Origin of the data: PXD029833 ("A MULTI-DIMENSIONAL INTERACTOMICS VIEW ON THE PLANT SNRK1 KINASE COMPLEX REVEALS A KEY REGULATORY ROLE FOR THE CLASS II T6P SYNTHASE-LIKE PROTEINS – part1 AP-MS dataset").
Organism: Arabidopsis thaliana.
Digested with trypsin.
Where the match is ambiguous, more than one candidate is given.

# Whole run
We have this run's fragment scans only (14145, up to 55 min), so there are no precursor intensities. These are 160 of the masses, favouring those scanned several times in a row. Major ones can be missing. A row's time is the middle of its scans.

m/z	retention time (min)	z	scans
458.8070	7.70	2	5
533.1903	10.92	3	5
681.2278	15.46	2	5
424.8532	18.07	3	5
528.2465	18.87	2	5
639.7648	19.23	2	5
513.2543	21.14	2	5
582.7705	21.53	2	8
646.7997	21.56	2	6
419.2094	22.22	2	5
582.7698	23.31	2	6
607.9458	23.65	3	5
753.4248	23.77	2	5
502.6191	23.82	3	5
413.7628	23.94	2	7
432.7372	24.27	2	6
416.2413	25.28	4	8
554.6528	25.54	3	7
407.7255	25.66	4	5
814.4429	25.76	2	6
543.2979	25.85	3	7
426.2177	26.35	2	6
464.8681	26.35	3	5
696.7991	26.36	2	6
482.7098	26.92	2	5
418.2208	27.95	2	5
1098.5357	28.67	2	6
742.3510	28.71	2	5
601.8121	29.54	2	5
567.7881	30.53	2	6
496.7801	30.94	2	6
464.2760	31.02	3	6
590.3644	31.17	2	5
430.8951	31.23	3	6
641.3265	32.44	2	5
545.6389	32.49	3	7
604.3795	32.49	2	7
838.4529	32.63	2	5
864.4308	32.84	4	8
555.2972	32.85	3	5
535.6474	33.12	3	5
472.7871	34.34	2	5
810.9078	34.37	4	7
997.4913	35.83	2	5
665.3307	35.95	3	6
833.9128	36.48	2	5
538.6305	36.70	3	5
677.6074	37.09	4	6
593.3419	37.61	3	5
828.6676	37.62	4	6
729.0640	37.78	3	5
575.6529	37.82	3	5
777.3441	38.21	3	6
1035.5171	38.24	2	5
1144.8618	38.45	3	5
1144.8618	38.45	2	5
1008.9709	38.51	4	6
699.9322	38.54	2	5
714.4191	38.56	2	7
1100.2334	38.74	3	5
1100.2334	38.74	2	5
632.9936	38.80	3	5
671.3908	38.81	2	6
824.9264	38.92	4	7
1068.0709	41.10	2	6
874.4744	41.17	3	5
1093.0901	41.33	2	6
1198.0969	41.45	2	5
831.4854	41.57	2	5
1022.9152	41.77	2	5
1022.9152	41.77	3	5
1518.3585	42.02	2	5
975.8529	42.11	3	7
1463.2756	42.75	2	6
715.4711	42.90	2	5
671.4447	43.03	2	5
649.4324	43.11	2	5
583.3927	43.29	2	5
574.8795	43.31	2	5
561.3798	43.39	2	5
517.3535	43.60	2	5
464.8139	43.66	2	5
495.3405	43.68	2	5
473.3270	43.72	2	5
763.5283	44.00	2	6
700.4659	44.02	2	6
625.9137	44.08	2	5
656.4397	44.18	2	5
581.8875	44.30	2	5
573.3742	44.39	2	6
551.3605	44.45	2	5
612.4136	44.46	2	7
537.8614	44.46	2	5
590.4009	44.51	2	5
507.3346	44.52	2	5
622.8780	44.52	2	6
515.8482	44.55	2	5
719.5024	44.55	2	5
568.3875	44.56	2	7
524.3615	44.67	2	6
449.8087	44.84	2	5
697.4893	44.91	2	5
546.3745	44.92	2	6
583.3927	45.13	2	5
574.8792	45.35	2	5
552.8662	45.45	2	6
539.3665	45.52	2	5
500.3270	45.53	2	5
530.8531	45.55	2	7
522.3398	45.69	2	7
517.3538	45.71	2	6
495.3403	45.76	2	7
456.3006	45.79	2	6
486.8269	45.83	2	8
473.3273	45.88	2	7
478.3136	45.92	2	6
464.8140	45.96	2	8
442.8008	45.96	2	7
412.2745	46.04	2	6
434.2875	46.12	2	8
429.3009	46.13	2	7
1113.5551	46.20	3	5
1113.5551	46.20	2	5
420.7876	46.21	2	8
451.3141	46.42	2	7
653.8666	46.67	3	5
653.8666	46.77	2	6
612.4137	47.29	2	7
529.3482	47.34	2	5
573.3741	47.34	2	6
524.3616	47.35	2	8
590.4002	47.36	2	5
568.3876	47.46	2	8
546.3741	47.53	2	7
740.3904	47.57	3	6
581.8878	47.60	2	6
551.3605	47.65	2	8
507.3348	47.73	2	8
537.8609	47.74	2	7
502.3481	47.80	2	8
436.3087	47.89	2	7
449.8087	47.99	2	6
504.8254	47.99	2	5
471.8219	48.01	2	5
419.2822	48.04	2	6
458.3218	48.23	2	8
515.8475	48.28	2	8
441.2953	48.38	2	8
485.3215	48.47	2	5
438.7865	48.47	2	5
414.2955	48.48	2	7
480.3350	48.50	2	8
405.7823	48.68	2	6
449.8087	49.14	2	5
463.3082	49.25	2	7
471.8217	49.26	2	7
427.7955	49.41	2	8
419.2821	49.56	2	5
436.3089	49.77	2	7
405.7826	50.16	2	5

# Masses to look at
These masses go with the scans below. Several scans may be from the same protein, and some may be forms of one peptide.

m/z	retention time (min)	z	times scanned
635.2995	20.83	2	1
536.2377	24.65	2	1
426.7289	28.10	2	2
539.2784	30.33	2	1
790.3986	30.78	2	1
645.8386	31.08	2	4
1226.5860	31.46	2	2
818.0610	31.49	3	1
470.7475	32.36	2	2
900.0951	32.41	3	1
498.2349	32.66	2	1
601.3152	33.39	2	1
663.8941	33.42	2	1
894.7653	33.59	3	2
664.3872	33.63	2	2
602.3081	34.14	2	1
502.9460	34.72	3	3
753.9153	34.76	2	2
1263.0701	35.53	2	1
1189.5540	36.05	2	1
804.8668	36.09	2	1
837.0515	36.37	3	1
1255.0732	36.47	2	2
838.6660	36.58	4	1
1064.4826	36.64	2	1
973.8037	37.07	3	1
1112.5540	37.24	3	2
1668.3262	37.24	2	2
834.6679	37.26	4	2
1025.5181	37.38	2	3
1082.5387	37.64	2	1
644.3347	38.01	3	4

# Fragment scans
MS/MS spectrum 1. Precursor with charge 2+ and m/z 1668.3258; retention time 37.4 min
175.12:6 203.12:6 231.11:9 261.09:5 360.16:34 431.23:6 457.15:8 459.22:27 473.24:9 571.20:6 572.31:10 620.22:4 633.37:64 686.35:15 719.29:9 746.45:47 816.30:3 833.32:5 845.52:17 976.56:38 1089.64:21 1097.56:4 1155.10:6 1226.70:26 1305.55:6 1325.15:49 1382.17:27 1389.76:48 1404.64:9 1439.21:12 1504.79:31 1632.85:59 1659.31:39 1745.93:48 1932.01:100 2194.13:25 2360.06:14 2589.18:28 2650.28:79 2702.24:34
Interpreted peaks: 175.12 is y(1) | 633.37 is y(5) | 746.45 is y(6) | 845.52 is y(7) | 976.56 is y(8) | 1089.64 is y(9) | 1226.70 is y(10) | 1389.76 is y(11) | 1504.79 is y(12) | 1632.85 is y(13) | 1745.93 is y(14) | 1932.01 is y(15) | 2194.13 is y(17) | 1097.56 is y(17)^2 | 1155.10 is y(18)^2 | 2650.28 is y(21) | 1439.21 is y(23)^2 | 231.11 is b(2) | 360.16 is b(3) | 459.22 is b(4) | 572.31 is b(5) | 686.35 is b(6) | 1305.55 is b(11) | 203.12 is a(2) | 431.23 is a(4) | 1659.31 is precursor-H2O^2 | 261.09 is ME internal | 457.15 is PEDD internal | 473.24 is MEVI internal | 620.22 is PEDDY internal | 719.29 is PEDDYV internal
Suggested sequence: VMEVINPEDDYVWIQDYHLMVLPTFLR [0.99]
Source protein: Probable alpha,alpha-trehalose-phosphate synthase [UDP-forming] 8 (TPS8, Q0WUI9)

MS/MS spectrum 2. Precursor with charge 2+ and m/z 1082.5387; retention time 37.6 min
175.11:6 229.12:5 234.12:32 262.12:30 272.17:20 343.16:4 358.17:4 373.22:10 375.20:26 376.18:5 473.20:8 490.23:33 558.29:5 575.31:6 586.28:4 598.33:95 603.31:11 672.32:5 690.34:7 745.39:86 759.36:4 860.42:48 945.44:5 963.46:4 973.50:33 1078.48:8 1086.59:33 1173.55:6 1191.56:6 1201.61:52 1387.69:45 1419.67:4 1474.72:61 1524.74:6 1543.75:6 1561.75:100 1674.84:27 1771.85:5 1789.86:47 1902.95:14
Interpreted peaks: 272.17 is y(2) | 373.22 is y(3) | 598.33 is y(5) | 745.39 is y(6) | 860.42 is y(7) | 973.50 is y(8) | 1086.59 is y(9) | 1201.61 is y(10) | 1387.69 is y(11) | 1474.72 is y(12) | 1561.75 is y(13) | 1674.84 is y(14) | 1789.86 is y(15) | 1902.95 is y(16) | 262.12 is b(2) | 375.20 is b(3) | 490.23 is b(4) | 603.31 is b(5) | 690.34 is b(6) | 963.46 is b(8) | 1078.48 is b(9) | 1191.56 is b(10) | 1419.67 is b(12) | 1543.75 is y(13)-H2O | 1771.85 is y(15)-H2O | 358.17 is b(3)-NH3 | 473.20 is b(4)-NH3 | 586.28 is b(5)-NH3 | 672.32 is b(6)-H2O | 759.36 is b(7)-H2O | 945.44 is b(8)-H2O | 1173.55 is b(10)-H2O | 234.12 is a(2) | 575.31 is a(5) | 229.12 is LD internal | 376.18 is FLD internal
Suggested sequence: NFLDLSSWDLLDFPQTPR [0.99]
Source protein: Probable alpha,alpha-trehalose-phosphate synthase [UDP-forming] 8 (TPS8, Q0WUI9)

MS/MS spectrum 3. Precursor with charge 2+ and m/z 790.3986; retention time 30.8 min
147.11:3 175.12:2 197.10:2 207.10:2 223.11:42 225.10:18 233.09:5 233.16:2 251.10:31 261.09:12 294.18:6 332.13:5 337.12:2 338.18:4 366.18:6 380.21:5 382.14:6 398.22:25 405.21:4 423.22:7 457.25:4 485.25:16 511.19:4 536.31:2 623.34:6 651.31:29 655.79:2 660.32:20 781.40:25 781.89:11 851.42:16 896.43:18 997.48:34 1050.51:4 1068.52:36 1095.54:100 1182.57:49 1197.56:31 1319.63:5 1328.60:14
Interpreted peaks: 175.12 is y(1) | 338.18 is y(2) | 851.42 is y(7) | 1095.54 is y(9) | 1182.57 is y(10) | 1319.63 is y(11) | 660.32 is y(11)^2 | 398.22 is b(3) | 485.25 is b(4) | 651.31 is y(11)-H2O^2 | 380.21 is b(3)-H2O | 233.16 is a(2) | 457.25 is a(4) | 781.89 is precursor-NH3^2 | 197.10 is HS-CO internal | 225.10 is HS internal
Suggested sequence: FLHSPFPSSEIYR [0.99]
Source protein: Probable alpha,alpha-trehalose-phosphate synthase [UDP-forming] 8 (TPS8, Q0WUI9) (or a close relative)

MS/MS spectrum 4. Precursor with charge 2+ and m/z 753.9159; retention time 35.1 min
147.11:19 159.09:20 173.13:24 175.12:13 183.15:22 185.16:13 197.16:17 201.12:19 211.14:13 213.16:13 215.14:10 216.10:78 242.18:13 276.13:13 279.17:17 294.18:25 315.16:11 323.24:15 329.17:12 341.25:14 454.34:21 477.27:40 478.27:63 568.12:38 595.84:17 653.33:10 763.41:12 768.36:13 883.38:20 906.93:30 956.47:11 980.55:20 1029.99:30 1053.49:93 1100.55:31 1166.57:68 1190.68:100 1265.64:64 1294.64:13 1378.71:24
Interpreted peaks: 147.11 is y(1) | 294.18 is y(2) | 653.33 is y(5) | 768.36 is y(6) | 883.38 is y(7) | 1053.49 is y(9) | 1166.57 is y(10) | 1265.64 is y(11) | 1378.71 is y(12) | 242.18 is b(2) | 341.25 is b(3) | 454.34 is b(4) | 1100.55 is b(10) | 323.24 is b(3)-H2O
Suggested sequence: KLVLGIDDMDIFK [0.99]
Source protein: Probable alpha,alpha-trehalose-phosphate synthase [UDP-forming] 8 (TPS8, Q0WUI9)

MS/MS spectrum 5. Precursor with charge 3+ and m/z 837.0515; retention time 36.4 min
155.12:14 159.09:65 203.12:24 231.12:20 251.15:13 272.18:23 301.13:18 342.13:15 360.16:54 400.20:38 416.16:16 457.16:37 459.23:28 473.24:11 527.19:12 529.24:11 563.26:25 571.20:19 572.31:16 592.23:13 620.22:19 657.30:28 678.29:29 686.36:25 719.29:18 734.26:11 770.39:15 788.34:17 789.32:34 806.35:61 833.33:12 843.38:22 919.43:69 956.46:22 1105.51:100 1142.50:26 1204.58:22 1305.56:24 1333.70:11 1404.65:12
Against scan 1, the neutral mass is about 826.50 Da lighter. Recurring here: scan 1's b(2), b(3), b(4), b(5), b(6) and b(11). Moved by the same mass: scan 1's y(10) to 400.20 (y(3) here), y(11) to 563.26 (y(4) here), y(12) to 678.29 (y(5) here), y(13) to 806.35 (y(6) here), y(14) to 919.43 (y(7) here).
Interpreted peaks: 400.20 is y(3) | 563.26 is y(4) | 678.29 is y(5) | 806.35 is y(6) | 919.43 is y(7) | 1105.51 is y(8) | 1204.58 is y(9) | 231.12 is b(2) | 360.16 is b(3) | 459.23 is b(4) | 572.31 is b(5) | 686.36 is b(6) | 1142.50 is b(10) | 1305.56 is b(11) | 1404.65 is b(12) | 788.34 is y(6)-H2O | 789.32 is y(6)-NH3 | 203.12 is a(2) | 251.15 is HL internal | 301.13 is YH internal | 342.13 is PED internal | 416.16 is DYH internal | 457.16 is PEDD internal | 473.24 is MEVI internal | 529.24 is DYHL internal | 620.22 is PEDDY internal | 719.29 is PEDDYV internal | 159.09 is immonium W
Suggested sequence: VMEVINPEDDYVWIQDYHLM [0.99]
Source protein: Probable alpha,alpha-trehalose-phosphate synthase [UDP-forming] 8 (TPS8, Q0WUI9)

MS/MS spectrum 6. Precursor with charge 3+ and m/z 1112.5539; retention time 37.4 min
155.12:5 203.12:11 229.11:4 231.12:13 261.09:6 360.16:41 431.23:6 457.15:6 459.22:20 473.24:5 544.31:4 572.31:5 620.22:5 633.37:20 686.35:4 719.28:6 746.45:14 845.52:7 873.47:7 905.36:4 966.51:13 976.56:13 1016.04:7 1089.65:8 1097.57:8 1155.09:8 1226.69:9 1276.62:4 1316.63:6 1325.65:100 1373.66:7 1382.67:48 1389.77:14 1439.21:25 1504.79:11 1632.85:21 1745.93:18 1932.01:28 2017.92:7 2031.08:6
The same neutral mass as scan 1, at another charge and at about the same time. Recurring here: that scan's y(11), y(12), y(13), y(14), y(15), y(17)^2, y(18)^2 and y(23)^2.
Interpreted peaks: 633.37 is y(5) | 746.45 is y(6) | 845.52 is y(7) | 976.56 is y(8) | 1089.65 is y(9) | 1226.69 is y(10) | 1389.77 is y(11) | 1504.79 is y(12) | 1632.85 is y(13) | 1745.93 is y(14) | 873.47 is y(14)^2 | 1932.01 is y(15) | 966.51 is y(15)^2 | 2031.08 is y(16) | 1016.04 is y(16)^2 | 1097.57 is y(17)^2 | 1155.09 is y(18)^2 | 1325.65 is y(21)^2 | 1382.67 is y(22)^2 | 1439.21 is y(23)^2 | 231.12 is b(2) | 360.16 is b(3) | 459.22 is b(4) | 572.31 is b(5) | 686.35 is b(6) | 1316.63 is y(21)-H2O^2 | 1373.66 is y(22)-H2O^2 | 203.12 is a(2) | 431.23 is a(4) | 544.31 is a(5) | 261.09 is ME internal | 457.15 is PEDD internal | 473.24 is MEVI internal | 620.22 is PEDDY internal | 719.28 is PEDDYV internal
Suggested sequence: VMEVINPEDDYVWIQDYHLMVLPTFLR [0.99]
Source protein: Probable alpha,alpha-trehalose-phosphate synthase [UDP-forming] 8 (TPS8, Q0WUI9)

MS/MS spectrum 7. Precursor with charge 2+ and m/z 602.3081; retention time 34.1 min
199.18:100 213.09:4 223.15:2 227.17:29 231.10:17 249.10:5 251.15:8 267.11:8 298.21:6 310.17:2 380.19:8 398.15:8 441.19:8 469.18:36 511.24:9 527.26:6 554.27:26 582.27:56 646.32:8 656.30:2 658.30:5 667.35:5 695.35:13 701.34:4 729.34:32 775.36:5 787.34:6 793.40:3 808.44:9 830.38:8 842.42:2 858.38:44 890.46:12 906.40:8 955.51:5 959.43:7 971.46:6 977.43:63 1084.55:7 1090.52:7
Interpreted peaks: 646.32 is y(5) | 775.36 is y(6) | 906.40 is y(7) | 977.43 is y(8) | 1090.52 is y(9) | 227.17 is b(2) | 298.21 is b(3) | 695.35 is b(6) | 808.44 is b(7) | 955.51 is b(8) | 1084.55 is b(9) | 231.10 is y(2)-H2O | 959.43 is y(8)-H2O | 199.18 is a(2) | 223.15 is HL-CO internal | 249.10 is EH-H2O internal | 251.15 is HL internal | 267.11 is EH internal | 380.19 is EHL internal | 398.15 is MEH internal | 469.18 is AMEH internal | 527.26 is EHLF internal
Suggested sequence: LIAMEHLFET [0.99]
Source protein: Probable alpha,alpha-trehalose-phosphate synthase [UDP-forming] 8 (TPS8, Q0WUI9)

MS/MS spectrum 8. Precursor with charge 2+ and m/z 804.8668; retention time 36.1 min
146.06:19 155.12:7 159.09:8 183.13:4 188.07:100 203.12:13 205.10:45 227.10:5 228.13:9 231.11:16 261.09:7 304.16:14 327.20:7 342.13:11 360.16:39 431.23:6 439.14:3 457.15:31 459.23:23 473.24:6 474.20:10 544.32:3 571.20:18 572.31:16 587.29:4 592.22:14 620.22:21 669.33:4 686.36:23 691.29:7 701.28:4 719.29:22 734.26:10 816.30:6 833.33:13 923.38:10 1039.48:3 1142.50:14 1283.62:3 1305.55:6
Compared with scan 5, this peptide measures about 900.41 Da lighter. Shared peaks include that scan's b(2), b(3), b(4), b(5), b(6), b(10) and b(11). Shifted by that mass: scan 5's y(8) to 205.10 (y(1) here), y(9) to 304.16 (y(2) here).
Interpreted peaks: 205.10 is y(1) | 304.16 is y(2) | 923.38 is y(7) | 231.11 is b(2) | 360.16 is b(3) | 459.23 is b(4) | 572.31 is b(5) | 686.36 is b(6) | 1142.50 is b(10) | 1305.55 is b(11) | 669.33 is b(6)-NH3 | 203.12 is a(2) | 431.23 is a(4) | 544.32 is a(5) | 327.20 is VIN internal | 342.13 is PED internal | 457.15 is PEDD internal | 473.24 is MEVI internal | 620.22 is PEDDY internal | 719.29 is PEDDYV internal | 159.09 is immonium W
Suggested sequence: VMEVINPEDDYVW [0.99]
Source protein: Probable alpha,alpha-trehalose-phosphate synthase [UDP-forming] 8 (TPS8, Q0WUI9)

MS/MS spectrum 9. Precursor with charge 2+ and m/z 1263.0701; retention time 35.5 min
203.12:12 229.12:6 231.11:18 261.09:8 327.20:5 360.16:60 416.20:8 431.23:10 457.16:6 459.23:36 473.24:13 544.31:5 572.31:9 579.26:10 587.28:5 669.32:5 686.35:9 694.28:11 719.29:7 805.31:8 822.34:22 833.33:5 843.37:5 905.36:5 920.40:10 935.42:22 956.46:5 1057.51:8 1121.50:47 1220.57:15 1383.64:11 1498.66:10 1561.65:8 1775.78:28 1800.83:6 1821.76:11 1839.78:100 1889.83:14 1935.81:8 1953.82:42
Against scan 5, this peptide measures about 15.99 Da heavier. Recurring here: that scan's b(2), b(3), b(4), b(5) and b(6). Shifted by that mass: scan 5's y(3) to 416.20, y(4) to 579.26, y(5) to 694.28, y(6) to 822.34, y(7) to 935.42.
Interpreted peaks: 416.20 is y(3) | 579.26 is y(4) | 694.28 is y(5) | 822.34 is y(6) | 935.42 is y(7) | 1121.50 is y(8) | 1220.57 is y(9) | 1383.64 is y(10) | 1498.66 is y(11) | 1839.78 is y(14) | 920.40 is y(14)^2 | 1953.82 is y(15) | 231.11 is b(2) | 360.16 is b(3) | 459.23 is b(4) | 572.31 is b(5) | 686.35 is b(6) | 805.31 is y(6)-NH3 | 1057.51 is y(8)-CH4SO | 1775.78 is y(14)-CH4SO | 1821.76 is y(14)-H2O | 1889.83 is y(15)-CH4SO | 1935.81 is y(15)-H2O | 669.32 is b(6)-NH3 | 203.12 is a(2) | 431.23 is a(4) | 544.31 is a(5) | 229.12 is EV internal | 261.09 is ME internal | 327.20 is VIN internal | 457.16 is PEDD internal | 473.24 is MEVI internal | 719.29 is PEDDYV internal
Suggested sequence: VMEVINPEDDYVWIQDYHLM[+15.9949] [0.98]
Source protein: Probable alpha,alpha-trehalose-phosphate synthase [UDP-forming] 8 (TPS8, Q0WUI9)

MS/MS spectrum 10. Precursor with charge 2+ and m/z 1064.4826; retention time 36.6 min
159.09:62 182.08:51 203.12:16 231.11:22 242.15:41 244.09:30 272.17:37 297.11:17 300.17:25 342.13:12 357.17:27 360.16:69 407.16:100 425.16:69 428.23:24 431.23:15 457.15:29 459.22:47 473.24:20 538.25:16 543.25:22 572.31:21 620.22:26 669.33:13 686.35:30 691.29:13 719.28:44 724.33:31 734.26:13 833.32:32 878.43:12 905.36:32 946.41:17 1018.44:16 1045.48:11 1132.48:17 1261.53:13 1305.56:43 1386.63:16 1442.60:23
Against scan 5, the neutral mass is about 381.18 Da lighter. The peaks in common include scan 5's b(2), b(3), b(4), b(5), b(6) and b(11). Moved by the same mass: that scan's y(4) to 182.08 (y(1) here), y(5) to 297.11 (y(2) here), y(6) to 425.16 (y(3) here), y(7) to 538.25 (y(4) here), y(8) to 724.33 (y(5) here).
Interpreted peaks: 182.08 is y(1) | 297.11 is y(2) | 425.16 is y(3) | 538.25 is y(4) | 724.33 is y(5) | 1442.60 is y(11) | 231.11 is b(2) | 360.16 is b(3) | 459.22 is b(4) | 572.31 is b(5) | 686.35 is b(6) | 1305.56 is b(11) | 407.16 is y(3)-H2O | 669.33 is b(6)-NH3 | 203.12 is a(2) | 431.23 is a(4) | 242.15 is IQ internal | 244.09 is QD internal | 272.17 is WI-CO internal | 300.17 is WI internal | 342.13 is PED internal | 357.17 is IQD internal | 428.23 is WIQ internal | 457.15 is PEDD internal | 473.24 is MEVI internal | 543.25 is WIQD internal | 620.22 is PEDDY internal | 719.28 is PEDDYV internal | 159.09 is immonium W
Suggested sequence: VMEVINPEDDYVWIQDY [0.99]
Source protein: Probable alpha,alpha-trehalose-phosphate synthase [UDP-forming] 8 (TPS8, Q0WUI9)

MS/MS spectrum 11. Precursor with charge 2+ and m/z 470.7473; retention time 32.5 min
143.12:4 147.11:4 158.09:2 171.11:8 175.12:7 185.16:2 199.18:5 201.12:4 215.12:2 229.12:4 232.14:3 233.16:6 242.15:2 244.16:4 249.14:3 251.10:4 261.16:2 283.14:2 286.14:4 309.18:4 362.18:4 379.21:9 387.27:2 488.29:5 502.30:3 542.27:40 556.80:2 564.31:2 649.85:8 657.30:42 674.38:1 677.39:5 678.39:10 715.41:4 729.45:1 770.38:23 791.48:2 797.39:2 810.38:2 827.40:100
Interpreted peaks: 175.12 is y(1) | 232.14 is y(2) | 379.21 is y(3) | 542.27 is y(4) | 657.30 is y(5) | 770.38 is y(6) | 827.40 is y(7) | 171.11 is b(2) | 158.09 is y(1)-NH3 | 362.18 is y(3)-NH3 | 143.12 is a(2) | 201.12 is LD-CO internal | 229.12 is LD internal | 286.14 is GLD internal
Suggested sequence: IGLDYFGR [0.99]
Source protein: Probable alpha,alpha-trehalose-phosphate synthase [UDP-forming] 8 (TPS8, Q0WUI9) (or a close relative)

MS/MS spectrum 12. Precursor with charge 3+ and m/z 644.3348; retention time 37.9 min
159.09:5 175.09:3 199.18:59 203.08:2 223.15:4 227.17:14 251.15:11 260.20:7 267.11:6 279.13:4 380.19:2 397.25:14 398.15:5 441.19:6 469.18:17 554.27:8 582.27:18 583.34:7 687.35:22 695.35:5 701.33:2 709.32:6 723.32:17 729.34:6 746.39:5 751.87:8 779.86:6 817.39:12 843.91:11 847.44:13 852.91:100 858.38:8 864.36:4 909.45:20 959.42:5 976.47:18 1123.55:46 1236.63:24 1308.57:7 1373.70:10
Against scan 7, this peptide measures about 727.38 Da heavier. Recurring here: scan 7's b(2) and b(6). Moved by the same mass: that scan's y(5) to 1373.70 (y(10) here).
Interpreted peaks: 260.20 is y(2) | 397.25 is y(3) | 583.34 is y(4) | 746.39 is y(5) | 847.44 is y(6) | 976.47 is y(7) | 1123.55 is y(8) | 1236.63 is y(9) | 1373.70 is y(10) | 687.35 is y(10)^2 | 751.87 is y(11)^2 | 817.39 is y(12)^2 | 852.91 is y(13)^2 | 909.45 is y(14)^2 | 227.17 is b(2) | 695.35 is b(6) | 843.91 is y(13)-H2O^2 | 199.18 is a(2) | 203.08 is AM internal | 223.15 is HL-CO internal | 251.15 is HL internal | 267.11 is EH internal | 380.19 is EHL internal | 398.15 is MEH internal | 469.18 is AMEH internal | 159.09 is immonium W
Suggested sequence: LIAMEHLFETYWHLK [0.99]
Source protein: Probable alpha,alpha-trehalose-phosphate synthase [UDP-forming] 8 (TPS8, Q0WUI9)

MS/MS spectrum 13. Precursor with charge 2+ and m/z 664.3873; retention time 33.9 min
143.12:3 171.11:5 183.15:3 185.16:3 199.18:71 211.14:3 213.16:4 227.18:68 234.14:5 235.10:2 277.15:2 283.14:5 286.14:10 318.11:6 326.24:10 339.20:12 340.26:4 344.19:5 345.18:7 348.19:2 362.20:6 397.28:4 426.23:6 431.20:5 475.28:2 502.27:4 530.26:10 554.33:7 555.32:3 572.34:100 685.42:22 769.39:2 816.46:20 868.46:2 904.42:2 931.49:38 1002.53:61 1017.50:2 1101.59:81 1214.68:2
Interpreted peaks: 234.14 is y(2) | 362.20 is y(3) | 475.28 is y(4) | 572.34 is y(5) | 685.42 is y(6) | 816.46 is y(7) | 931.49 is y(8) | 1002.53 is y(9) | 1101.59 is y(10) | 1214.68 is y(11) | 227.18 is b(2) | 326.24 is b(3) | 397.28 is b(4) | 344.19 is y(3)-H2O | 345.18 is y(3)-NH3 | 554.33 is y(5)-H2O | 199.18 is a(2) | 143.12 is VA-CO internal | 171.11 is VA internal | 183.15 is LP-CO internal | 185.16 is IV-CO internal | 211.14 is LP internal | 213.16 is IV internal | 286.14 is VAN[+0.9840] internal | 318.11 is AN[+0.9840]M internal | 339.20 is PLQ internal | 426.23 is PLQS internal | 431.20 is AN[+0.9840]ML internal
Suggested sequence: IIVAN[+0.9840]MLPLQSK [0.99]
Source protein: Probable alpha,alpha-trehalose-phosphate synthase [UDP-forming] 8 (TPS8, Q0WUI9)

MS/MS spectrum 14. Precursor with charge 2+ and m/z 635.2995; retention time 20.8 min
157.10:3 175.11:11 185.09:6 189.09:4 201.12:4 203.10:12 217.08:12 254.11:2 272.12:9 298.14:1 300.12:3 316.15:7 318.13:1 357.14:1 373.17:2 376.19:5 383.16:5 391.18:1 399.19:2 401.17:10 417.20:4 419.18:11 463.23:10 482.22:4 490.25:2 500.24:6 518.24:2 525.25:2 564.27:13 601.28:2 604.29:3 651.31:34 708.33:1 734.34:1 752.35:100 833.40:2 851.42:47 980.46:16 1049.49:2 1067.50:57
Interpreted peaks: 376.19 is y(4) | 463.23 is y(5) | 564.27 is y(6) | 651.31 is y(7) | 752.35 is y(8) | 851.42 is y(9) | 980.46 is y(10) | 1067.50 is y(11) | 203.10 is b(2) | 419.18 is b(4) | 518.24 is b(5) | 734.34 is y(8)-H2O | 482.22 is y(10)-NH3^2 | 1049.49 is y(11)-H2O | 525.25 is y(11)-H2O^2 | 185.09 is b(2)-H2O | 272.12 is b(3)-H2O | 401.17 is b(4)-H2O | 500.24 is b(5)-H2O | 601.28 is b(6)-H2O | 175.11 is a(2) | 391.18 is a(4) | 490.25 is a(5) | 189.09 is TS internal | 201.12 is VT internal | 217.08 is SE internal | 298.14 is SEV-H2O internal | 300.12 is TSE-H2O internal | 316.15 is SEV internal | 318.13 is TSE internal | 417.20 is TSEV internal
Suggested sequence: TTSEVTSTSGGSR [0.99]
Source protein: Probable alpha,alpha-trehalose-phosphate synthase [UDP-forming] 8 (TPS8, Q0WUI9)

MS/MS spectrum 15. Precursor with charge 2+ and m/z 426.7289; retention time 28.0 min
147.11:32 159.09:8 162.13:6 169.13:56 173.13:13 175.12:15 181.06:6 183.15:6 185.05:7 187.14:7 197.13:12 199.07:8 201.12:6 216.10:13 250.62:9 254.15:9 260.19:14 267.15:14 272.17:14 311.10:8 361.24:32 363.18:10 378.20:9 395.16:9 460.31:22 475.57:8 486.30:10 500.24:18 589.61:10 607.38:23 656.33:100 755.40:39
Interpreted peaks: 175.12 is y(1) | 363.18 is y(3) | 500.24 is y(4) | 250.62 is y(4)^2 | 656.33 is y(6) | 755.40 is y(7) | 378.20 is y(7)^2 | 197.13 is b(2) | 254.15 is b(3) | 169.13 is a(2)
Suggested sequence: PVGVHMGR [0.99]
Source protein: Probable alpha,alpha-trehalose-phosphate synthase [UDP-forming] 8 (TPS8, Q0WUI9)

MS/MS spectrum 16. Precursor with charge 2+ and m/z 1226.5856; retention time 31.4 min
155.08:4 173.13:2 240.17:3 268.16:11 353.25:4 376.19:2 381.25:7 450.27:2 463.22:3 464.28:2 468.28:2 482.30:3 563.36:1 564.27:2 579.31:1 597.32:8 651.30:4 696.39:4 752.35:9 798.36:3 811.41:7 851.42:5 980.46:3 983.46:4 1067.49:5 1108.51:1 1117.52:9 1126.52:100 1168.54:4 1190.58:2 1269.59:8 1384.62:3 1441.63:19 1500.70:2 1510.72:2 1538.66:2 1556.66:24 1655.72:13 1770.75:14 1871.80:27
Relative to scan 14, this peptide measures about 1182.57 Da heavier. The peaks in common include that scan's y(4), y(5), y(6), y(7), y(8), y(9), y(10) and y(11).
Interpreted peaks: 376.19 is y(4) | 463.22 is y(5) | 564.27 is y(6) | 651.30 is y(7) | 752.35 is y(8) | 851.42 is y(9) | 980.46 is y(10) | 1067.49 is y(11) | 1168.54 is y(12) | 1269.59 is y(13) | 1384.62 is y(14) | 1441.63 is y(15) | 1556.66 is y(16) | 1655.72 is y(17) | 1770.75 is y(18) | 1871.80 is y(19) | 1126.52 is y(23)^2 | 468.28 is b(5) | 1538.66 is y(16)-H2O | 1117.52 is y(23)-H2O^2 | 450.27 is b(5)-H2O | 173.13 is a(2) | 155.08 is PG internal | 268.16 is PGI internal | 381.25 is PGII internal | 482.30 is PGIIT internal | 597.32 is PGIITD internal
Suggested sequence: TVPGIITDVDGDTTSEVTSTSGGSR [0.99]
Source protein: Probable alpha,alpha-trehalose-phosphate synthase [UDP-forming] 8 (TPS8, Q0WUI9)

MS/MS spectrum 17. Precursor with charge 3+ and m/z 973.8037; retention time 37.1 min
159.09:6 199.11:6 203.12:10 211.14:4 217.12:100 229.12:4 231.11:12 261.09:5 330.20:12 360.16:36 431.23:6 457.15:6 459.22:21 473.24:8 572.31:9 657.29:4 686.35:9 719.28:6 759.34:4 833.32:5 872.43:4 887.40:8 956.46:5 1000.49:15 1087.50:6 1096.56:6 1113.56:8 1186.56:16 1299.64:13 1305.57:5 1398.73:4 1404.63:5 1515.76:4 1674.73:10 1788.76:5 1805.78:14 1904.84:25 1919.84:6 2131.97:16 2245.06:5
Against scan 5, the neutral mass is about 410.26 Da heavier. Shared peaks include scan 5's b(2), b(3), b(4), b(5), b(6), b(11) and b(12). Shifted by that mass: scan 5's y(8) to 1515.76 (y(12) here).
Interpreted peaks: 217.12 is y(2) | 330.20 is y(3) | 1515.76 is y(12) | 231.11 is b(2) | 360.16 is b(3) | 459.22 is b(4) | 572.31 is b(5) | 686.35 is b(6) | 1305.57 is b(11) | 1404.63 is b(12) | 199.11 is y(2)-H2O | 203.12 is a(2) | 431.23 is a(4) | 211.14 is LP internal | 229.12 is EV internal | 261.09 is ME internal | 457.15 is PEDD internal | 473.24 is MEVI internal | 719.28 is PEDDYV internal | 159.09 is immonium W
Suggested sequence: VMEVINPEDDYVWIQDYHLMVLPT [0.90]
Source protein: Probable alpha,alpha-trehalose-phosphate synthase [UDP-forming] 8 (TPS8, Q0WUI9)

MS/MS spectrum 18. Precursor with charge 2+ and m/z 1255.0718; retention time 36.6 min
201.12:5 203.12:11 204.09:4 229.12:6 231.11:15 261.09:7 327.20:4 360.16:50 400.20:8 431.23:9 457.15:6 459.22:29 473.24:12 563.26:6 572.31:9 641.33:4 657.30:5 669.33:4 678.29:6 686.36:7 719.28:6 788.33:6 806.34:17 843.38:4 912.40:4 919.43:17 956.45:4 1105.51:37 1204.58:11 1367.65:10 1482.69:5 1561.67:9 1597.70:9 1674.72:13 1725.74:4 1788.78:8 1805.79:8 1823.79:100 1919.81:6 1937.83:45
The same neutral mass as scan 5, at another charge and at about the same time. Recurring here: scan 5's b(6), y(3), y(4), y(5), y(6), y(7), y(8) and y(9).
Interpreted peaks: 400.20 is y(3) | 563.26 is y(4) | 678.29 is y(5) | 806.34 is y(6) | 919.43 is y(7) | 1105.51 is y(8) | 1204.58 is y(9) | 1367.65 is y(10) | 1482.69 is y(11) | 1597.70 is y(12) | 1823.79 is y(14) | 912.40 is y(14)^2 | 1937.83 is y(15) | 231.11 is b(2) | 360.16 is b(3) | 459.22 is b(4) | 572.31 is b(5) | 686.36 is b(6) | 788.33 is y(6)-H2O | 1805.79 is y(14)-H2O | 1919.81 is y(15)-H2O | 669.33 is b(6)-NH3 | 203.12 is a(2) | 431.23 is a(4) | 201.12 is EV-CO internal | 229.12 is EV internal | 261.09 is ME internal | 327.20 is VIN internal | 457.15 is PEDD internal | 473.24 is MEVI internal | 719.28 is PEDDYV internal
Suggested sequence: VMEVINPEDDYVWIQDYHLM [0.99]
Source protein: Probable alpha,alpha-trehalose-phosphate synthase [UDP-forming] 8 (TPS8, Q0WUI9)

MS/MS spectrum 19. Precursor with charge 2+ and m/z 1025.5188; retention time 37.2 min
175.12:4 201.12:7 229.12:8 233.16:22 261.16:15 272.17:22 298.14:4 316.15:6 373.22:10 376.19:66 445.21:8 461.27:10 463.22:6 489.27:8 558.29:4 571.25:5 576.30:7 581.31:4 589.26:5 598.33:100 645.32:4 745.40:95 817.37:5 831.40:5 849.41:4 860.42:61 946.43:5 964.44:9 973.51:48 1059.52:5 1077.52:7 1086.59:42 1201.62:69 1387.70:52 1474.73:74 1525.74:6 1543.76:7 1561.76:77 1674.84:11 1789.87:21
Relative to scan 2, the neutral mass is about 114.04 Da lighter. Shared peaks include scan 2's y(8), y(9), y(10), y(11), y(12), y(13), y(14) and y(15). Shifted by that mass: scan 2's b(3) to 261.16 (b(2) here), b(4) to 376.19 (b(3) here), b(5) to 489.27 (b(4) here), b(6) to 576.30 (b(5) here), b(8) to 849.41 (b(7) here).
Interpreted peaks: 175.12 is y(1) | 272.17 is y(2) | 373.22 is y(3) | 598.33 is y(5) | 745.40 is y(6) | 860.42 is y(7) | 973.51 is y(8) | 1086.59 is y(9) | 1201.62 is y(10) | 1387.70 is y(11) | 1474.73 is y(12) | 1561.76 is y(13) | 1674.84 is y(14) | 1789.87 is y(15) | 261.16 is b(2) | 376.19 is b(3) | 489.27 is b(4) | 576.30 is b(5) | 849.41 is b(7) | 964.44 is b(8) | 1077.52 is b(9) | 581.31 is y(5)-NH3 | 1543.76 is y(13)-H2O | 558.29 is b(5)-H2O | 645.32 is b(6)-H2O | 831.40 is b(7)-H2O | 946.43 is b(8)-H2O | 1059.52 is b(9)-H2O | 233.16 is a(2) | 461.27 is a(4) | 201.12 is LS internal | 229.12 is LD internal | 298.14 is DLS-H2O internal | 316.15 is DLS internal
Suggested sequence: FLDLSSWDLLDFPQTPR [0.99]
Source protein: Probable alpha,alpha-trehalose-phosphate synthase [UDP-forming] 8 (TPS8, Q0WUI9)

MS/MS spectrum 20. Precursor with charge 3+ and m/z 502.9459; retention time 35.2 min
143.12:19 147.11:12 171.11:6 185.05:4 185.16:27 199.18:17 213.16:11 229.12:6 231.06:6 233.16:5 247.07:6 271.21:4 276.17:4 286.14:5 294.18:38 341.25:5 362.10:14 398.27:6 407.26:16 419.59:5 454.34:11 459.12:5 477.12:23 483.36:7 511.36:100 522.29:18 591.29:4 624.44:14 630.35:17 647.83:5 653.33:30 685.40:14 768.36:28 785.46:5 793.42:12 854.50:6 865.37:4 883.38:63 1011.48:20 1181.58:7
The same neutral mass as scan 4, at another charge and at about the same time. Shared peaks include scan 4's b(3), b(4), y(1), y(2), y(5), y(6) and y(7).
Interpreted peaks: 147.11 is y(1) | 294.18 is y(2) | 407.26 is y(3) | 522.29 is y(4) | 653.33 is y(5) | 768.36 is y(6) | 883.38 is y(7) | 341.25 is b(3) | 454.34 is b(4) | 511.36 is b(5) | 624.44 is b(6) | 854.50 is b(8) | 276.17 is y(2)-H2O | 865.37 is y(7)-H2O | 483.36 is a(5) | 143.12 is LG-CO internal | 171.11 is LG internal | 185.16 is LV-CO internal | 213.16 is LV internal | 229.12 is ID internal | 231.06 is DD internal | 247.07 is DM internal | 286.14 is GID internal | 362.10 is DDM internal | 477.12 is DDMD internal
Suggested sequence: KLVLGIDDMDIFK [0.99]
Source protein: Probable alpha,alpha-trehalose-phosphate synthase [UDP-forming] 8 (TPS8, Q0WUI9)

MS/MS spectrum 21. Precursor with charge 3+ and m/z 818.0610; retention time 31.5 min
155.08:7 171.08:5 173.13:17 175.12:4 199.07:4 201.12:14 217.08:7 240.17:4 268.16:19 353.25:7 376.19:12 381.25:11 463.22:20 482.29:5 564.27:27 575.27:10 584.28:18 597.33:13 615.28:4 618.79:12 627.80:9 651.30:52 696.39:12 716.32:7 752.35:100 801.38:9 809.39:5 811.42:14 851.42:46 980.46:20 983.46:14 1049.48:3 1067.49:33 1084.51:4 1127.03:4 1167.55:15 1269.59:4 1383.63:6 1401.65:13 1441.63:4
Same neutral mass as scan 16, at another charge and at about the same time. The peaks in common include scan 16's y(6), y(7), y(8), y(9), y(10), y(11), y(13) and y(15).
Interpreted peaks: 175.12 is y(1) | 376.19 is y(4) | 463.22 is y(5) | 564.27 is y(6) | 651.30 is y(7) | 752.35 is y(8) | 851.42 is y(9) | 980.46 is y(10) | 1067.49 is y(11) | 1269.59 is y(13) | 1441.63 is y(15) | 1049.48 is y(21)^2 | 201.12 is b(2) | 1167.55 is y(24)-NH3^2 | 173.13 is a(2) | 155.08 is PG internal | 199.07 is TD-H2O internal | 217.08 is TD internal | 268.16 is PGI internal | 381.25 is PGII internal | 482.29 is PGIIT internal
Suggested sequence: TVPGIITDVDGDTTSEVTSTSGGSR [0.99]
Source protein: Probable alpha,alpha-trehalose-phosphate synthase [UDP-forming] 8 (TPS8, Q0WUI9)

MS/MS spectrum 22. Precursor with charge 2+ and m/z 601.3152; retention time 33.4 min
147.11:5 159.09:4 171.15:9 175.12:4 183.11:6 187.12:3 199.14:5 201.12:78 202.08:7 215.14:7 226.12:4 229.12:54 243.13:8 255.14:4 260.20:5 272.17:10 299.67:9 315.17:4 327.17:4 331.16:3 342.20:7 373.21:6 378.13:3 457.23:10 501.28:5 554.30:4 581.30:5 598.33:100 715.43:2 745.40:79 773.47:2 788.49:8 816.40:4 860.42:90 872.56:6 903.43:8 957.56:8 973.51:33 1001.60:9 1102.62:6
Against scan 19, this peptide measures about 848.41 Da lighter. The peaks in common include that scan's y(1), y(2), y(5), y(6), y(7) and y(8). Shifted by that mass: that scan's b(9) to 229.12 (b(2) here).
Interpreted peaks: 175.12 is y(1) | 272.17 is y(2) | 501.28 is y(4) | 598.33 is y(5) | 299.67 is y(5)^2 | 745.40 is y(6) | 860.42 is y(7) | 973.51 is y(8) | 229.12 is b(2) | 342.20 is b(3) | 457.23 is b(4) | 255.14 is y(2)-NH3 | 581.30 is y(5)-NH3 | 201.12 is a(2) | 226.12 is PQ internal | 327.17 is PQT internal
Suggested sequence: DLLDFPQTPR [0.99]
Source protein: Probable alpha,alpha-trehalose-phosphate synthase [UDP-forming] 8 (TPS8, Q0WUI9)

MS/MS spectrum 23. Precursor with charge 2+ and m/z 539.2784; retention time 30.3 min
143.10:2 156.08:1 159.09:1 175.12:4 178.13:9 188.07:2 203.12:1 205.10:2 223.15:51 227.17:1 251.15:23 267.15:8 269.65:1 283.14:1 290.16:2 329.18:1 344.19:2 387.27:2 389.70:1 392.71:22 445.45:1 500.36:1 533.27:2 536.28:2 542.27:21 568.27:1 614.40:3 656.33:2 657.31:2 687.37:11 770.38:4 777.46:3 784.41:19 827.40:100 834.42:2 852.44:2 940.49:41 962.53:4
Against scan 11, the neutral mass is about 137.06 Da heavier. Shared peaks include scan 11's y(1), y(4), y(5), y(6) and y(7).
Interpreted peaks: 175.12 is y(1) | 542.27 is y(4) | 657.31 is y(5) | 770.38 is y(6) | 827.40 is y(7) | 940.49 is y(8) | 251.15 is b(2) | 536.28 is b(5) | 290.16 is b(3)-H2O | 223.15 is a(2) | 205.10 is FG internal
Suggested sequence: HIGLDYFGR [0.99]
Source protein: Probable alpha,alpha-trehalose-phosphate synthase [UDP-forming] 8 (TPS8, Q0WUI9) (or a close relative)

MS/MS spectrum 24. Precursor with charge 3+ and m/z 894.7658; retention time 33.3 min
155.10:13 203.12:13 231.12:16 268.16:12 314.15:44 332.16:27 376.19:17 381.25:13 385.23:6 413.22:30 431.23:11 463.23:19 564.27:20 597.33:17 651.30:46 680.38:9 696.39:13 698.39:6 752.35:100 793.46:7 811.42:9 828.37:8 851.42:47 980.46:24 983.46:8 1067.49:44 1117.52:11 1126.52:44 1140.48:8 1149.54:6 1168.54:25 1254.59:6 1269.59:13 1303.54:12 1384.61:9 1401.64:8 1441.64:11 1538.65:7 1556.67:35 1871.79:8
Against scan 21, this peptide measures about 230.11 Da heavier. Recurring here: that scan's y(6), y(7), y(8), y(9), y(10), y(11), y(13) and y(15). Moved by the same mass: that scan's b(2) to 431.23 (b(4) here).
Interpreted peaks: 376.19 is y(4) | 463.23 is y(5) | 564.27 is y(6) | 651.30 is y(7) | 752.35 is y(8) | 851.42 is y(9) | 980.46 is y(10) | 1067.49 is y(11) | 1168.54 is y(12) | 1269.59 is y(13) | 1384.61 is y(14) | 1441.64 is y(15) | 1556.67 is y(16) | 828.37 is y(17)^2 | 1126.52 is y(23)^2 | 231.12 is b(2) | 332.16 is b(3) | 431.23 is b(4) | 698.39 is b(7) | 1538.65 is y(16)-H2O | 1117.52 is y(23)-H2O^2 | 314.15 is b(3)-H2O | 413.22 is b(4)-H2O | 680.38 is b(7)-H2O | 793.46 is b(8)-H2O | 203.12 is a(2) | 268.16 is PGI internal | 381.25 is PGII internal | 597.33 is PGIITD internal
Suggested sequence: VMTVPGIITDVDGDTTSEVTSTSGGSR [0.99]
Source protein: Probable alpha,alpha-trehalose-phosphate synthase [UDP-forming] 8 (TPS8, Q0WUI9)

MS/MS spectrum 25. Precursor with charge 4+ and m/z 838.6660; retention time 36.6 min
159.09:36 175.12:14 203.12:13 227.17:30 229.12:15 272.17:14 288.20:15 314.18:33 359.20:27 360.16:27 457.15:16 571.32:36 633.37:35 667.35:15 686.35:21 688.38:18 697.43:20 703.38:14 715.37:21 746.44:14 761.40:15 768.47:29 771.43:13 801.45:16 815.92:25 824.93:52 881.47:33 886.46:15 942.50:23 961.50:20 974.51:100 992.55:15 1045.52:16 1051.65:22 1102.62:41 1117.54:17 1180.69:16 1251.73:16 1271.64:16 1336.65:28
Relative to scan 6, the neutral mass is about 16.00 Da heavier. The peaks in common include scan 6's b(3), b(6), y(5) and y(6). Shifted by that mass, divided by the ion's charge: that scan's y(8) to 992.55, y(14)^2 to 881.47, y(15)^2 to 974.51.
Interpreted peaks: 175.12 is y(1) | 288.20 is y(2) | 633.37 is y(5) | 746.44 is y(6) | 992.55 is y(8) | 703.38 is y(11)^2 | 824.93 is y(13)^2 | 881.47 is y(14)^2 | 974.51 is y(15)^2 | 360.16 is b(3) | 686.35 is b(6) | 815.92 is y(13)-H2O^2 | 942.50 is y(15)-CH4SO^2 | 203.12 is a(2) | 229.12 is EV internal | 457.15 is PEDD internal | 159.09 is immonium W
Suggested sequence: VMEVINPEDDYVWIQDYHLM[+15.9949]VLPTFLR [0.90]
Source protein: Probable alpha,alpha-trehalose-phosphate synthase [UDP-forming] 8 (TPS8, Q0WUI9)

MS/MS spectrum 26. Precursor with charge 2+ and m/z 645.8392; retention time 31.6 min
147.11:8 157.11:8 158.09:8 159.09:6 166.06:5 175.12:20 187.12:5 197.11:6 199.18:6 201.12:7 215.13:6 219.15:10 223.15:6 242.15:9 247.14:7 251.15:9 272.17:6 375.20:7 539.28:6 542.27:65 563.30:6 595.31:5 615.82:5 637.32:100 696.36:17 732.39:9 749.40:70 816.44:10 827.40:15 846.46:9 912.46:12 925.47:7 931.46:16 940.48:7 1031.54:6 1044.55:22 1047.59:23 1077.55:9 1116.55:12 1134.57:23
Compared with scan 23, this peptide measures about 213.12 Da heavier. Recurring here: scan 23's y(1), y(4), y(7) and y(8). Shifted by that mass: scan 23's b(5) to 749.40 (b(7) here).
Interpreted peaks: 175.12 is y(1) | 542.27 is y(4) | 827.40 is y(7) | 940.48 is y(8) | 1077.55 is y(9) | 539.28 is y(9)^2 | 1134.57 is y(10) | 749.40 is b(7) | 375.20 is b(7)^2 | 912.46 is b(8) | 1116.55 is b(10) | 157.11 is y(1)-H2O | 158.09 is y(1)-NH3 | 637.32 is precursor-NH3^2 | 223.15 is HI-CO internal | 251.15 is HI internal
Suggested sequence: RGHIGLDYFGR [0.99]
Source protein: Probable alpha,alpha-trehalose-phosphate synthase [UDP-forming] 8 (TPS8, Q0WUI9) (or a close relative)

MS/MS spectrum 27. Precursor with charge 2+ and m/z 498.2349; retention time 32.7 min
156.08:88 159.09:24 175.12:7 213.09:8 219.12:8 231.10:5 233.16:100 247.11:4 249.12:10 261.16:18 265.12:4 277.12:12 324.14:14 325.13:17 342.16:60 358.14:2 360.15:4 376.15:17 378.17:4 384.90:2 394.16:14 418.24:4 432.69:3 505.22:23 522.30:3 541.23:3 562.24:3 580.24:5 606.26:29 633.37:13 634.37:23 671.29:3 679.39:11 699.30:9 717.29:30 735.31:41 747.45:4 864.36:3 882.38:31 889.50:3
Interpreted peaks: 156.08 is y(1) | 342.16 is y(2) | 505.22 is y(3) | 606.26 is y(4) | 735.31 is y(5) | 882.38 is y(6) | 261.16 is b(2) | 324.14 is y(2)-H2O | 717.29 is y(5)-H2O | 864.36 is y(6)-H2O | 432.69 is y(6)-H2O^2 | 233.16 is a(2) | 213.09 is ET-H2O internal | 231.10 is ET internal | 249.12 is FE-CO internal | 265.12 is TY internal | 277.12 is FE internal | 360.15 is FET-H2O internal | 376.15 is ETY-H2O internal | 378.17 is FET internal | 394.16 is ETY internal | 541.23 is FETY internal | 580.24 is ETYW internal | 159.09 is immonium W
Suggested sequence: LFETYWH [0.99]
Source protein: Probable alpha,alpha-trehalose-phosphate synthase [UDP-forming] 8 (TPS8, Q0WUI9) (or a close relative)

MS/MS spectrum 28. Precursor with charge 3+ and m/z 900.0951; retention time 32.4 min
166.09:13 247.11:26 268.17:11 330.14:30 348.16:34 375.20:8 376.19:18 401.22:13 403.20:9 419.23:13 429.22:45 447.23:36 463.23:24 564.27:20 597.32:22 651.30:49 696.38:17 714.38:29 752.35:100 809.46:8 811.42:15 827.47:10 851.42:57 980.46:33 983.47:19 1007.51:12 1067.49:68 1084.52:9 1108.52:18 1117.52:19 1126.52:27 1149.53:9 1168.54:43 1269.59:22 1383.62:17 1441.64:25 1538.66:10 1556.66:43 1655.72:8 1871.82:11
Compared with scan 24, the neutral mass is about 15.99 Da heavier. Recurring here: that scan's y(9), y(10), y(11), y(12), y(13), y(15), y(16) and y(23)^2. Moved by the same mass: scan 24's b(2) to 247.11, b(3) to 348.16, b(4) to 447.23, b(7) to 714.38.
Interpreted peaks: 376.19 is y(4) | 463.23 is y(5) | 564.27 is y(6) | 651.30 is y(7) | 752.35 is y(8) | 851.42 is y(9) | 980.46 is y(10) | 1067.49 is y(11) | 1168.54 is y(12) | 1269.59 is y(13) | 1441.64 is y(15) | 1556.66 is y(16) | 1655.72 is y(17) | 1871.82 is y(19) | 1126.52 is y(23)^2 | 247.11 is b(2) | 348.16 is b(3) | 447.23 is b(4) | 714.38 is b(7) | 827.47 is b(8) | 1538.66 is y(16)-H2O | 1117.52 is y(23)-H2O^2 | 330.14 is b(3)-H2O | 429.22 is b(4)-H2O | 696.38 is b(7)-H2O | 809.46 is b(8)-H2O | 419.23 is a(4) | 268.17 is PGI internal | 597.32 is PGIITD internal
Suggested sequence: VM[+15.9949]TVPGIITDVDGDTTSEVTSTSGGSR [0.99]
Source protein: Probable alpha,alpha-trehalose-phosphate synthase [UDP-forming] 8 (TPS8, Q0WUI9)

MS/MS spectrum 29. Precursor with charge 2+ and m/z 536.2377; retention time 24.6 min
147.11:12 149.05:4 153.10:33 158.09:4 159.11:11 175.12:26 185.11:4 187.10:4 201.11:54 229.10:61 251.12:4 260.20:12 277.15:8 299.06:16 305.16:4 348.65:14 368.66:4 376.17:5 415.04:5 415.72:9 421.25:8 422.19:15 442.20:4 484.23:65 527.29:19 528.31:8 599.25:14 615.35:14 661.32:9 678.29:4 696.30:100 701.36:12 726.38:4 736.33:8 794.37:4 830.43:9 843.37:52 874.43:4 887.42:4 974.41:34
Interpreted peaks: 175.12 is y(1) | 484.23 is y(4) | 599.25 is y(5) | 696.30 is y(6) | 348.65 is y(6)^2 | 843.37 is y(7) | 422.19 is y(7)^2 | 974.41 is y(8) | 229.10 is b(2) | 376.17 is b(3) | 158.09 is y(1)-NH3 | 678.29 is y(6)-H2O | 201.11 is a(2)
Suggested sequence: PMFPDHGDR [0.99]
Source protein: Probable alpha,alpha-trehalose-phosphate synthase [UDP-forming] 8 (TPS8, Q0WUI9) (or a close relative)

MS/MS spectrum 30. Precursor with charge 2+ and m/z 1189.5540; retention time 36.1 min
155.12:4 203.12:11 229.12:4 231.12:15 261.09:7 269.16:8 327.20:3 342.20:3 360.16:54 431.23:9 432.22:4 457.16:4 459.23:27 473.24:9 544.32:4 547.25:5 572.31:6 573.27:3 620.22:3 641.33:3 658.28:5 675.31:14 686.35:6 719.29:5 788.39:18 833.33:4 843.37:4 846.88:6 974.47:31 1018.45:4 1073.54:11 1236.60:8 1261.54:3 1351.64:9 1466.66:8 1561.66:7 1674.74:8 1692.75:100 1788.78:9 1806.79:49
Relative to scan 18, the neutral mass is about 131.04 Da lighter. Recurring here: that scan's b(2), b(3), b(4), b(5) and b(6). Shifted by that mass: scan 18's y(3) to 269.16 (y(2) here), y(4) to 432.22 (y(3) here), y(5) to 547.25 (y(4) here), y(6) to 675.31 (y(5) here), y(7) to 788.39 (y(6) here).
Interpreted peaks: 269.16 is y(2) | 432.22 is y(3) | 547.25 is y(4) | 675.31 is y(5) | 788.39 is y(6) | 974.47 is y(7) | 1073.54 is y(8) | 1236.60 is y(9) | 1351.64 is y(10) | 1466.66 is y(11) | 1692.75 is y(13) | 846.88 is y(13)^2 | 1806.79 is y(14) | 231.12 is b(2) | 360.16 is b(3) | 459.23 is b(4) | 572.31 is b(5) | 686.35 is b(6) | 658.28 is y(5)-NH3 | 1674.74 is y(13)-H2O | 1788.78 is y(14)-H2O | 203.12 is a(2) | 431.23 is a(4) | 544.32 is a(5) | 229.12 is EV internal | 261.09 is ME internal | 327.20 is VIN internal | 342.20 is EVI internal | 457.16 is PEDD internal | 473.24 is MEVI internal | 620.22 is PEDDY internal | 719.29 is PEDDYV internal
Suggested sequence: VMEVINPEDDYVWIQDYHL [0.99]
Source protein: Probable alpha,alpha-trehalose-phosphate synthase [UDP-forming] 8 (TPS8, Q0WUI9)

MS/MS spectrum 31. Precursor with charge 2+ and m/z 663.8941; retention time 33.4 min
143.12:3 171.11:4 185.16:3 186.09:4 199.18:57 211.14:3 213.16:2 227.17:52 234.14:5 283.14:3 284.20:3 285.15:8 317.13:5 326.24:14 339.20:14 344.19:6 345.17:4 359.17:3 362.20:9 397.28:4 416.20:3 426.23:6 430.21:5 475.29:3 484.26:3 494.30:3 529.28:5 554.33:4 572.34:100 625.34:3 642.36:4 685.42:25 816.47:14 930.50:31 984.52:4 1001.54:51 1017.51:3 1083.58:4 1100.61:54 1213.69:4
Compared with scan 13, this peptide measures about 0.99 Da lighter. Recurring here: scan 13's b(3), b(4), y(2), y(3), y(4), y(5), y(6) and y(7). Moved by the same mass: that scan's y(8) to 930.50, y(9) to 1001.54, y(10) to 1100.61, y(11) to 1213.69.
Interpreted peaks: 234.14 is y(2) | 362.20 is y(3) | 475.29 is y(4) | 572.34 is y(5) | 685.42 is y(6) | 816.47 is y(7) | 930.50 is y(8) | 1001.54 is y(9) | 1100.61 is y(10) | 1213.69 is y(11) | 227.17 is b(2) | 326.24 is b(3) | 397.28 is b(4) | 642.36 is b(6) | 344.19 is y(3)-H2O | 345.17 is y(3)-NH3 | 554.33 is y(5)-H2O | 984.52 is y(9)-NH3 | 1083.58 is y(10)-NH3 | 494.30 is b(5)-NH3 | 625.34 is b(6)-NH3 | 199.18 is a(2) | 143.12 is VA-CO internal | 171.11 is VA internal | 185.16 is IV-CO internal | 186.09 is AN internal | 211.14 is LP internal | 213.16 is IV internal | 284.20 is IVA internal | 285.15 is VAN internal | 317.13 is ANM internal | 339.20 is PLQ internal | 359.17 is NML internal | 416.20 is VANM internal | 426.23 is PLQS internal | 430.21 is ANML internal
Suggested sequence: IIVANMLPLQSK [0.99]
Source protein: Probable alpha,alpha-trehalose-phosphate synthase [UDP-forming] 8 (TPS8, Q0WUI9)

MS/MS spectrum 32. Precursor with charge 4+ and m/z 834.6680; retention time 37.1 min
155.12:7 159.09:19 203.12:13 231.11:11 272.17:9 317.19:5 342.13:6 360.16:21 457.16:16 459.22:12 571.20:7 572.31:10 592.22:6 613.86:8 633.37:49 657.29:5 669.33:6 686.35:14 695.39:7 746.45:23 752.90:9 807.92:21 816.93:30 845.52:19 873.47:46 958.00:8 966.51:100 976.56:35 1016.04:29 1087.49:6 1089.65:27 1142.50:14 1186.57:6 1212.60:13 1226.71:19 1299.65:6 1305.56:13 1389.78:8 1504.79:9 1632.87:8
The same neutral mass as scan 6, in a different charge state and at about the same time. The peaks in common include that scan's y(8), y(9), y(10), y(11), y(12), y(14)^2, y(15)^2 and y(16)^2.
Interpreted peaks: 633.37 is y(5) | 317.19 is y(5)^2 | 746.45 is y(6) | 845.52 is y(7) | 976.56 is y(8) | 1089.65 is y(9) | 1226.71 is y(10) | 613.86 is y(10)^2 | 1389.78 is y(11) | 695.39 is y(11)^2 | 1504.79 is y(12) | 752.90 is y(12)^2 | 816.93 is y(13)^2 | 873.47 is y(14)^2 | 966.51 is y(15)^2 | 1016.04 is y(16)^2 | 1212.60 is y(19)^2 | 231.11 is b(2) | 360.16 is b(3) | 459.22 is b(4) | 572.31 is b(5) | 686.35 is b(6) | 1142.50 is b(10) | 1305.56 is b(11) | 807.92 is y(13)-H2O^2 | 958.00 is y(15)-NH3^2 | 669.33 is b(6)-NH3 | 203.12 is a(2) | 342.13 is PED internal | 457.16 is PEDD internal | 159.09 is immonium W
Suggested sequence: VMEVINPEDDYVWIQDYHLMVLPTFLR [0.99]
Source protein: Probable alpha,alpha-trehalose-phosphate synthase [UDP-forming] 8 (TPS8, Q0WUI9)

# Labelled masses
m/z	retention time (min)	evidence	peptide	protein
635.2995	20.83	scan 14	TTSEVTSTSGGSR	TPS8
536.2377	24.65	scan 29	PMFPDHGDR	TPS8 (or a close relative)
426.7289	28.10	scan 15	PVGVHMGR	TPS8
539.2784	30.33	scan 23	HIGLDYFGR	TPS8 (or a close relative)
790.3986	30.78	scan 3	FLHSPFPSSEIYR	TPS8 (or a close relative)
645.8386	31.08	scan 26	RGHIGLDYFGR	TPS8 (or a close relative)
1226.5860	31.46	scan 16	TVPGIITDVDGDTTSEVTSTSGGSR	TPS8
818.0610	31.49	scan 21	TVPGIITDVDGDTTSEVTSTSGGSR	TPS8
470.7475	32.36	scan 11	IGLDYFGR	TPS8 (or a close relative)
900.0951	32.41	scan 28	VM[+15.9949]TVPGIITDVDGDTTSEVTSTSGGSR	TPS8
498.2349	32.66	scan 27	LFETYWH	TPS8 (or a close relative)
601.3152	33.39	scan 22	DLLDFPQTPR	TPS8
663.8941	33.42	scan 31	IIVANMLPLQSK	TPS8
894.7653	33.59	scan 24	VMTVPGIITDVDGDTTSEVTSTSGGSR	TPS8
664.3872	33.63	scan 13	IIVAN[+0.9840]MLPLQSK	TPS8
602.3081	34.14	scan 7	LIAMEHLFET	TPS8
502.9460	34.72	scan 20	KLVLGIDDMDIFK	TPS8
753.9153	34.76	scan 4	KLVLGIDDMDIFK	TPS8
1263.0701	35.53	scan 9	VMEVINPEDDYVWIQDYHLM[+15.9949]	TPS8
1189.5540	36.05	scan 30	VMEVINPEDDYVWIQDYHL	TPS8
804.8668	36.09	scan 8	VMEVINPEDDYVW	TPS8
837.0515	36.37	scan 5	VMEVINPEDDYVWIQDYHLM	TPS8
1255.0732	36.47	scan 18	VMEVINPEDDYVWIQDYHLM	TPS8
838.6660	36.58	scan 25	VMEVINPEDDYVWIQDYHLM[+15.9949]VLPTFLR	TPS8
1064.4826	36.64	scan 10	VMEVINPEDDYVWIQDY	TPS8
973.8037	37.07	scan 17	VMEVINPEDDYVWIQDYHLMVLPT	TPS8
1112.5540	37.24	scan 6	VMEVINPEDDYVWIQDYHLMVLPTFLR	TPS8
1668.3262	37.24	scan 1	VMEVINPEDDYVWIQDYHLMVLPTFLR	TPS8
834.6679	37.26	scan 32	VMEVINPEDDYVWIQDYHLMVLPTFLR	TPS8
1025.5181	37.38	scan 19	FLDLSSWDLLDFPQTPR	TPS8
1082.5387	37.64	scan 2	NFLDLSSWDLLDFPQTPR	TPS8
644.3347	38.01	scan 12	LIAMEHLFETYWHLK	TPS8

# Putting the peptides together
- Scans 1, 2, 3, 4, 5, 6, 7, 8, 9, 10, 11, 12, 13, 14, 15, 16, 17, 18, 19, 20, 21, 22, 23, 24, 25, 26, 27, 28, 29, 30, 31 and 32: 23 peptides of Probable alpha,alpha-trehalose-phosphate synthase [UDP-forming] 8 (TPS8, Q0WUI9). These scans cover residues 8-25, 30-56, 60-71, 161-169, 189-215, 226-238, 283-293, 301-308, 333-345 and 351-365 of its 856 residues. 6 of the peptides could also come from a close relative.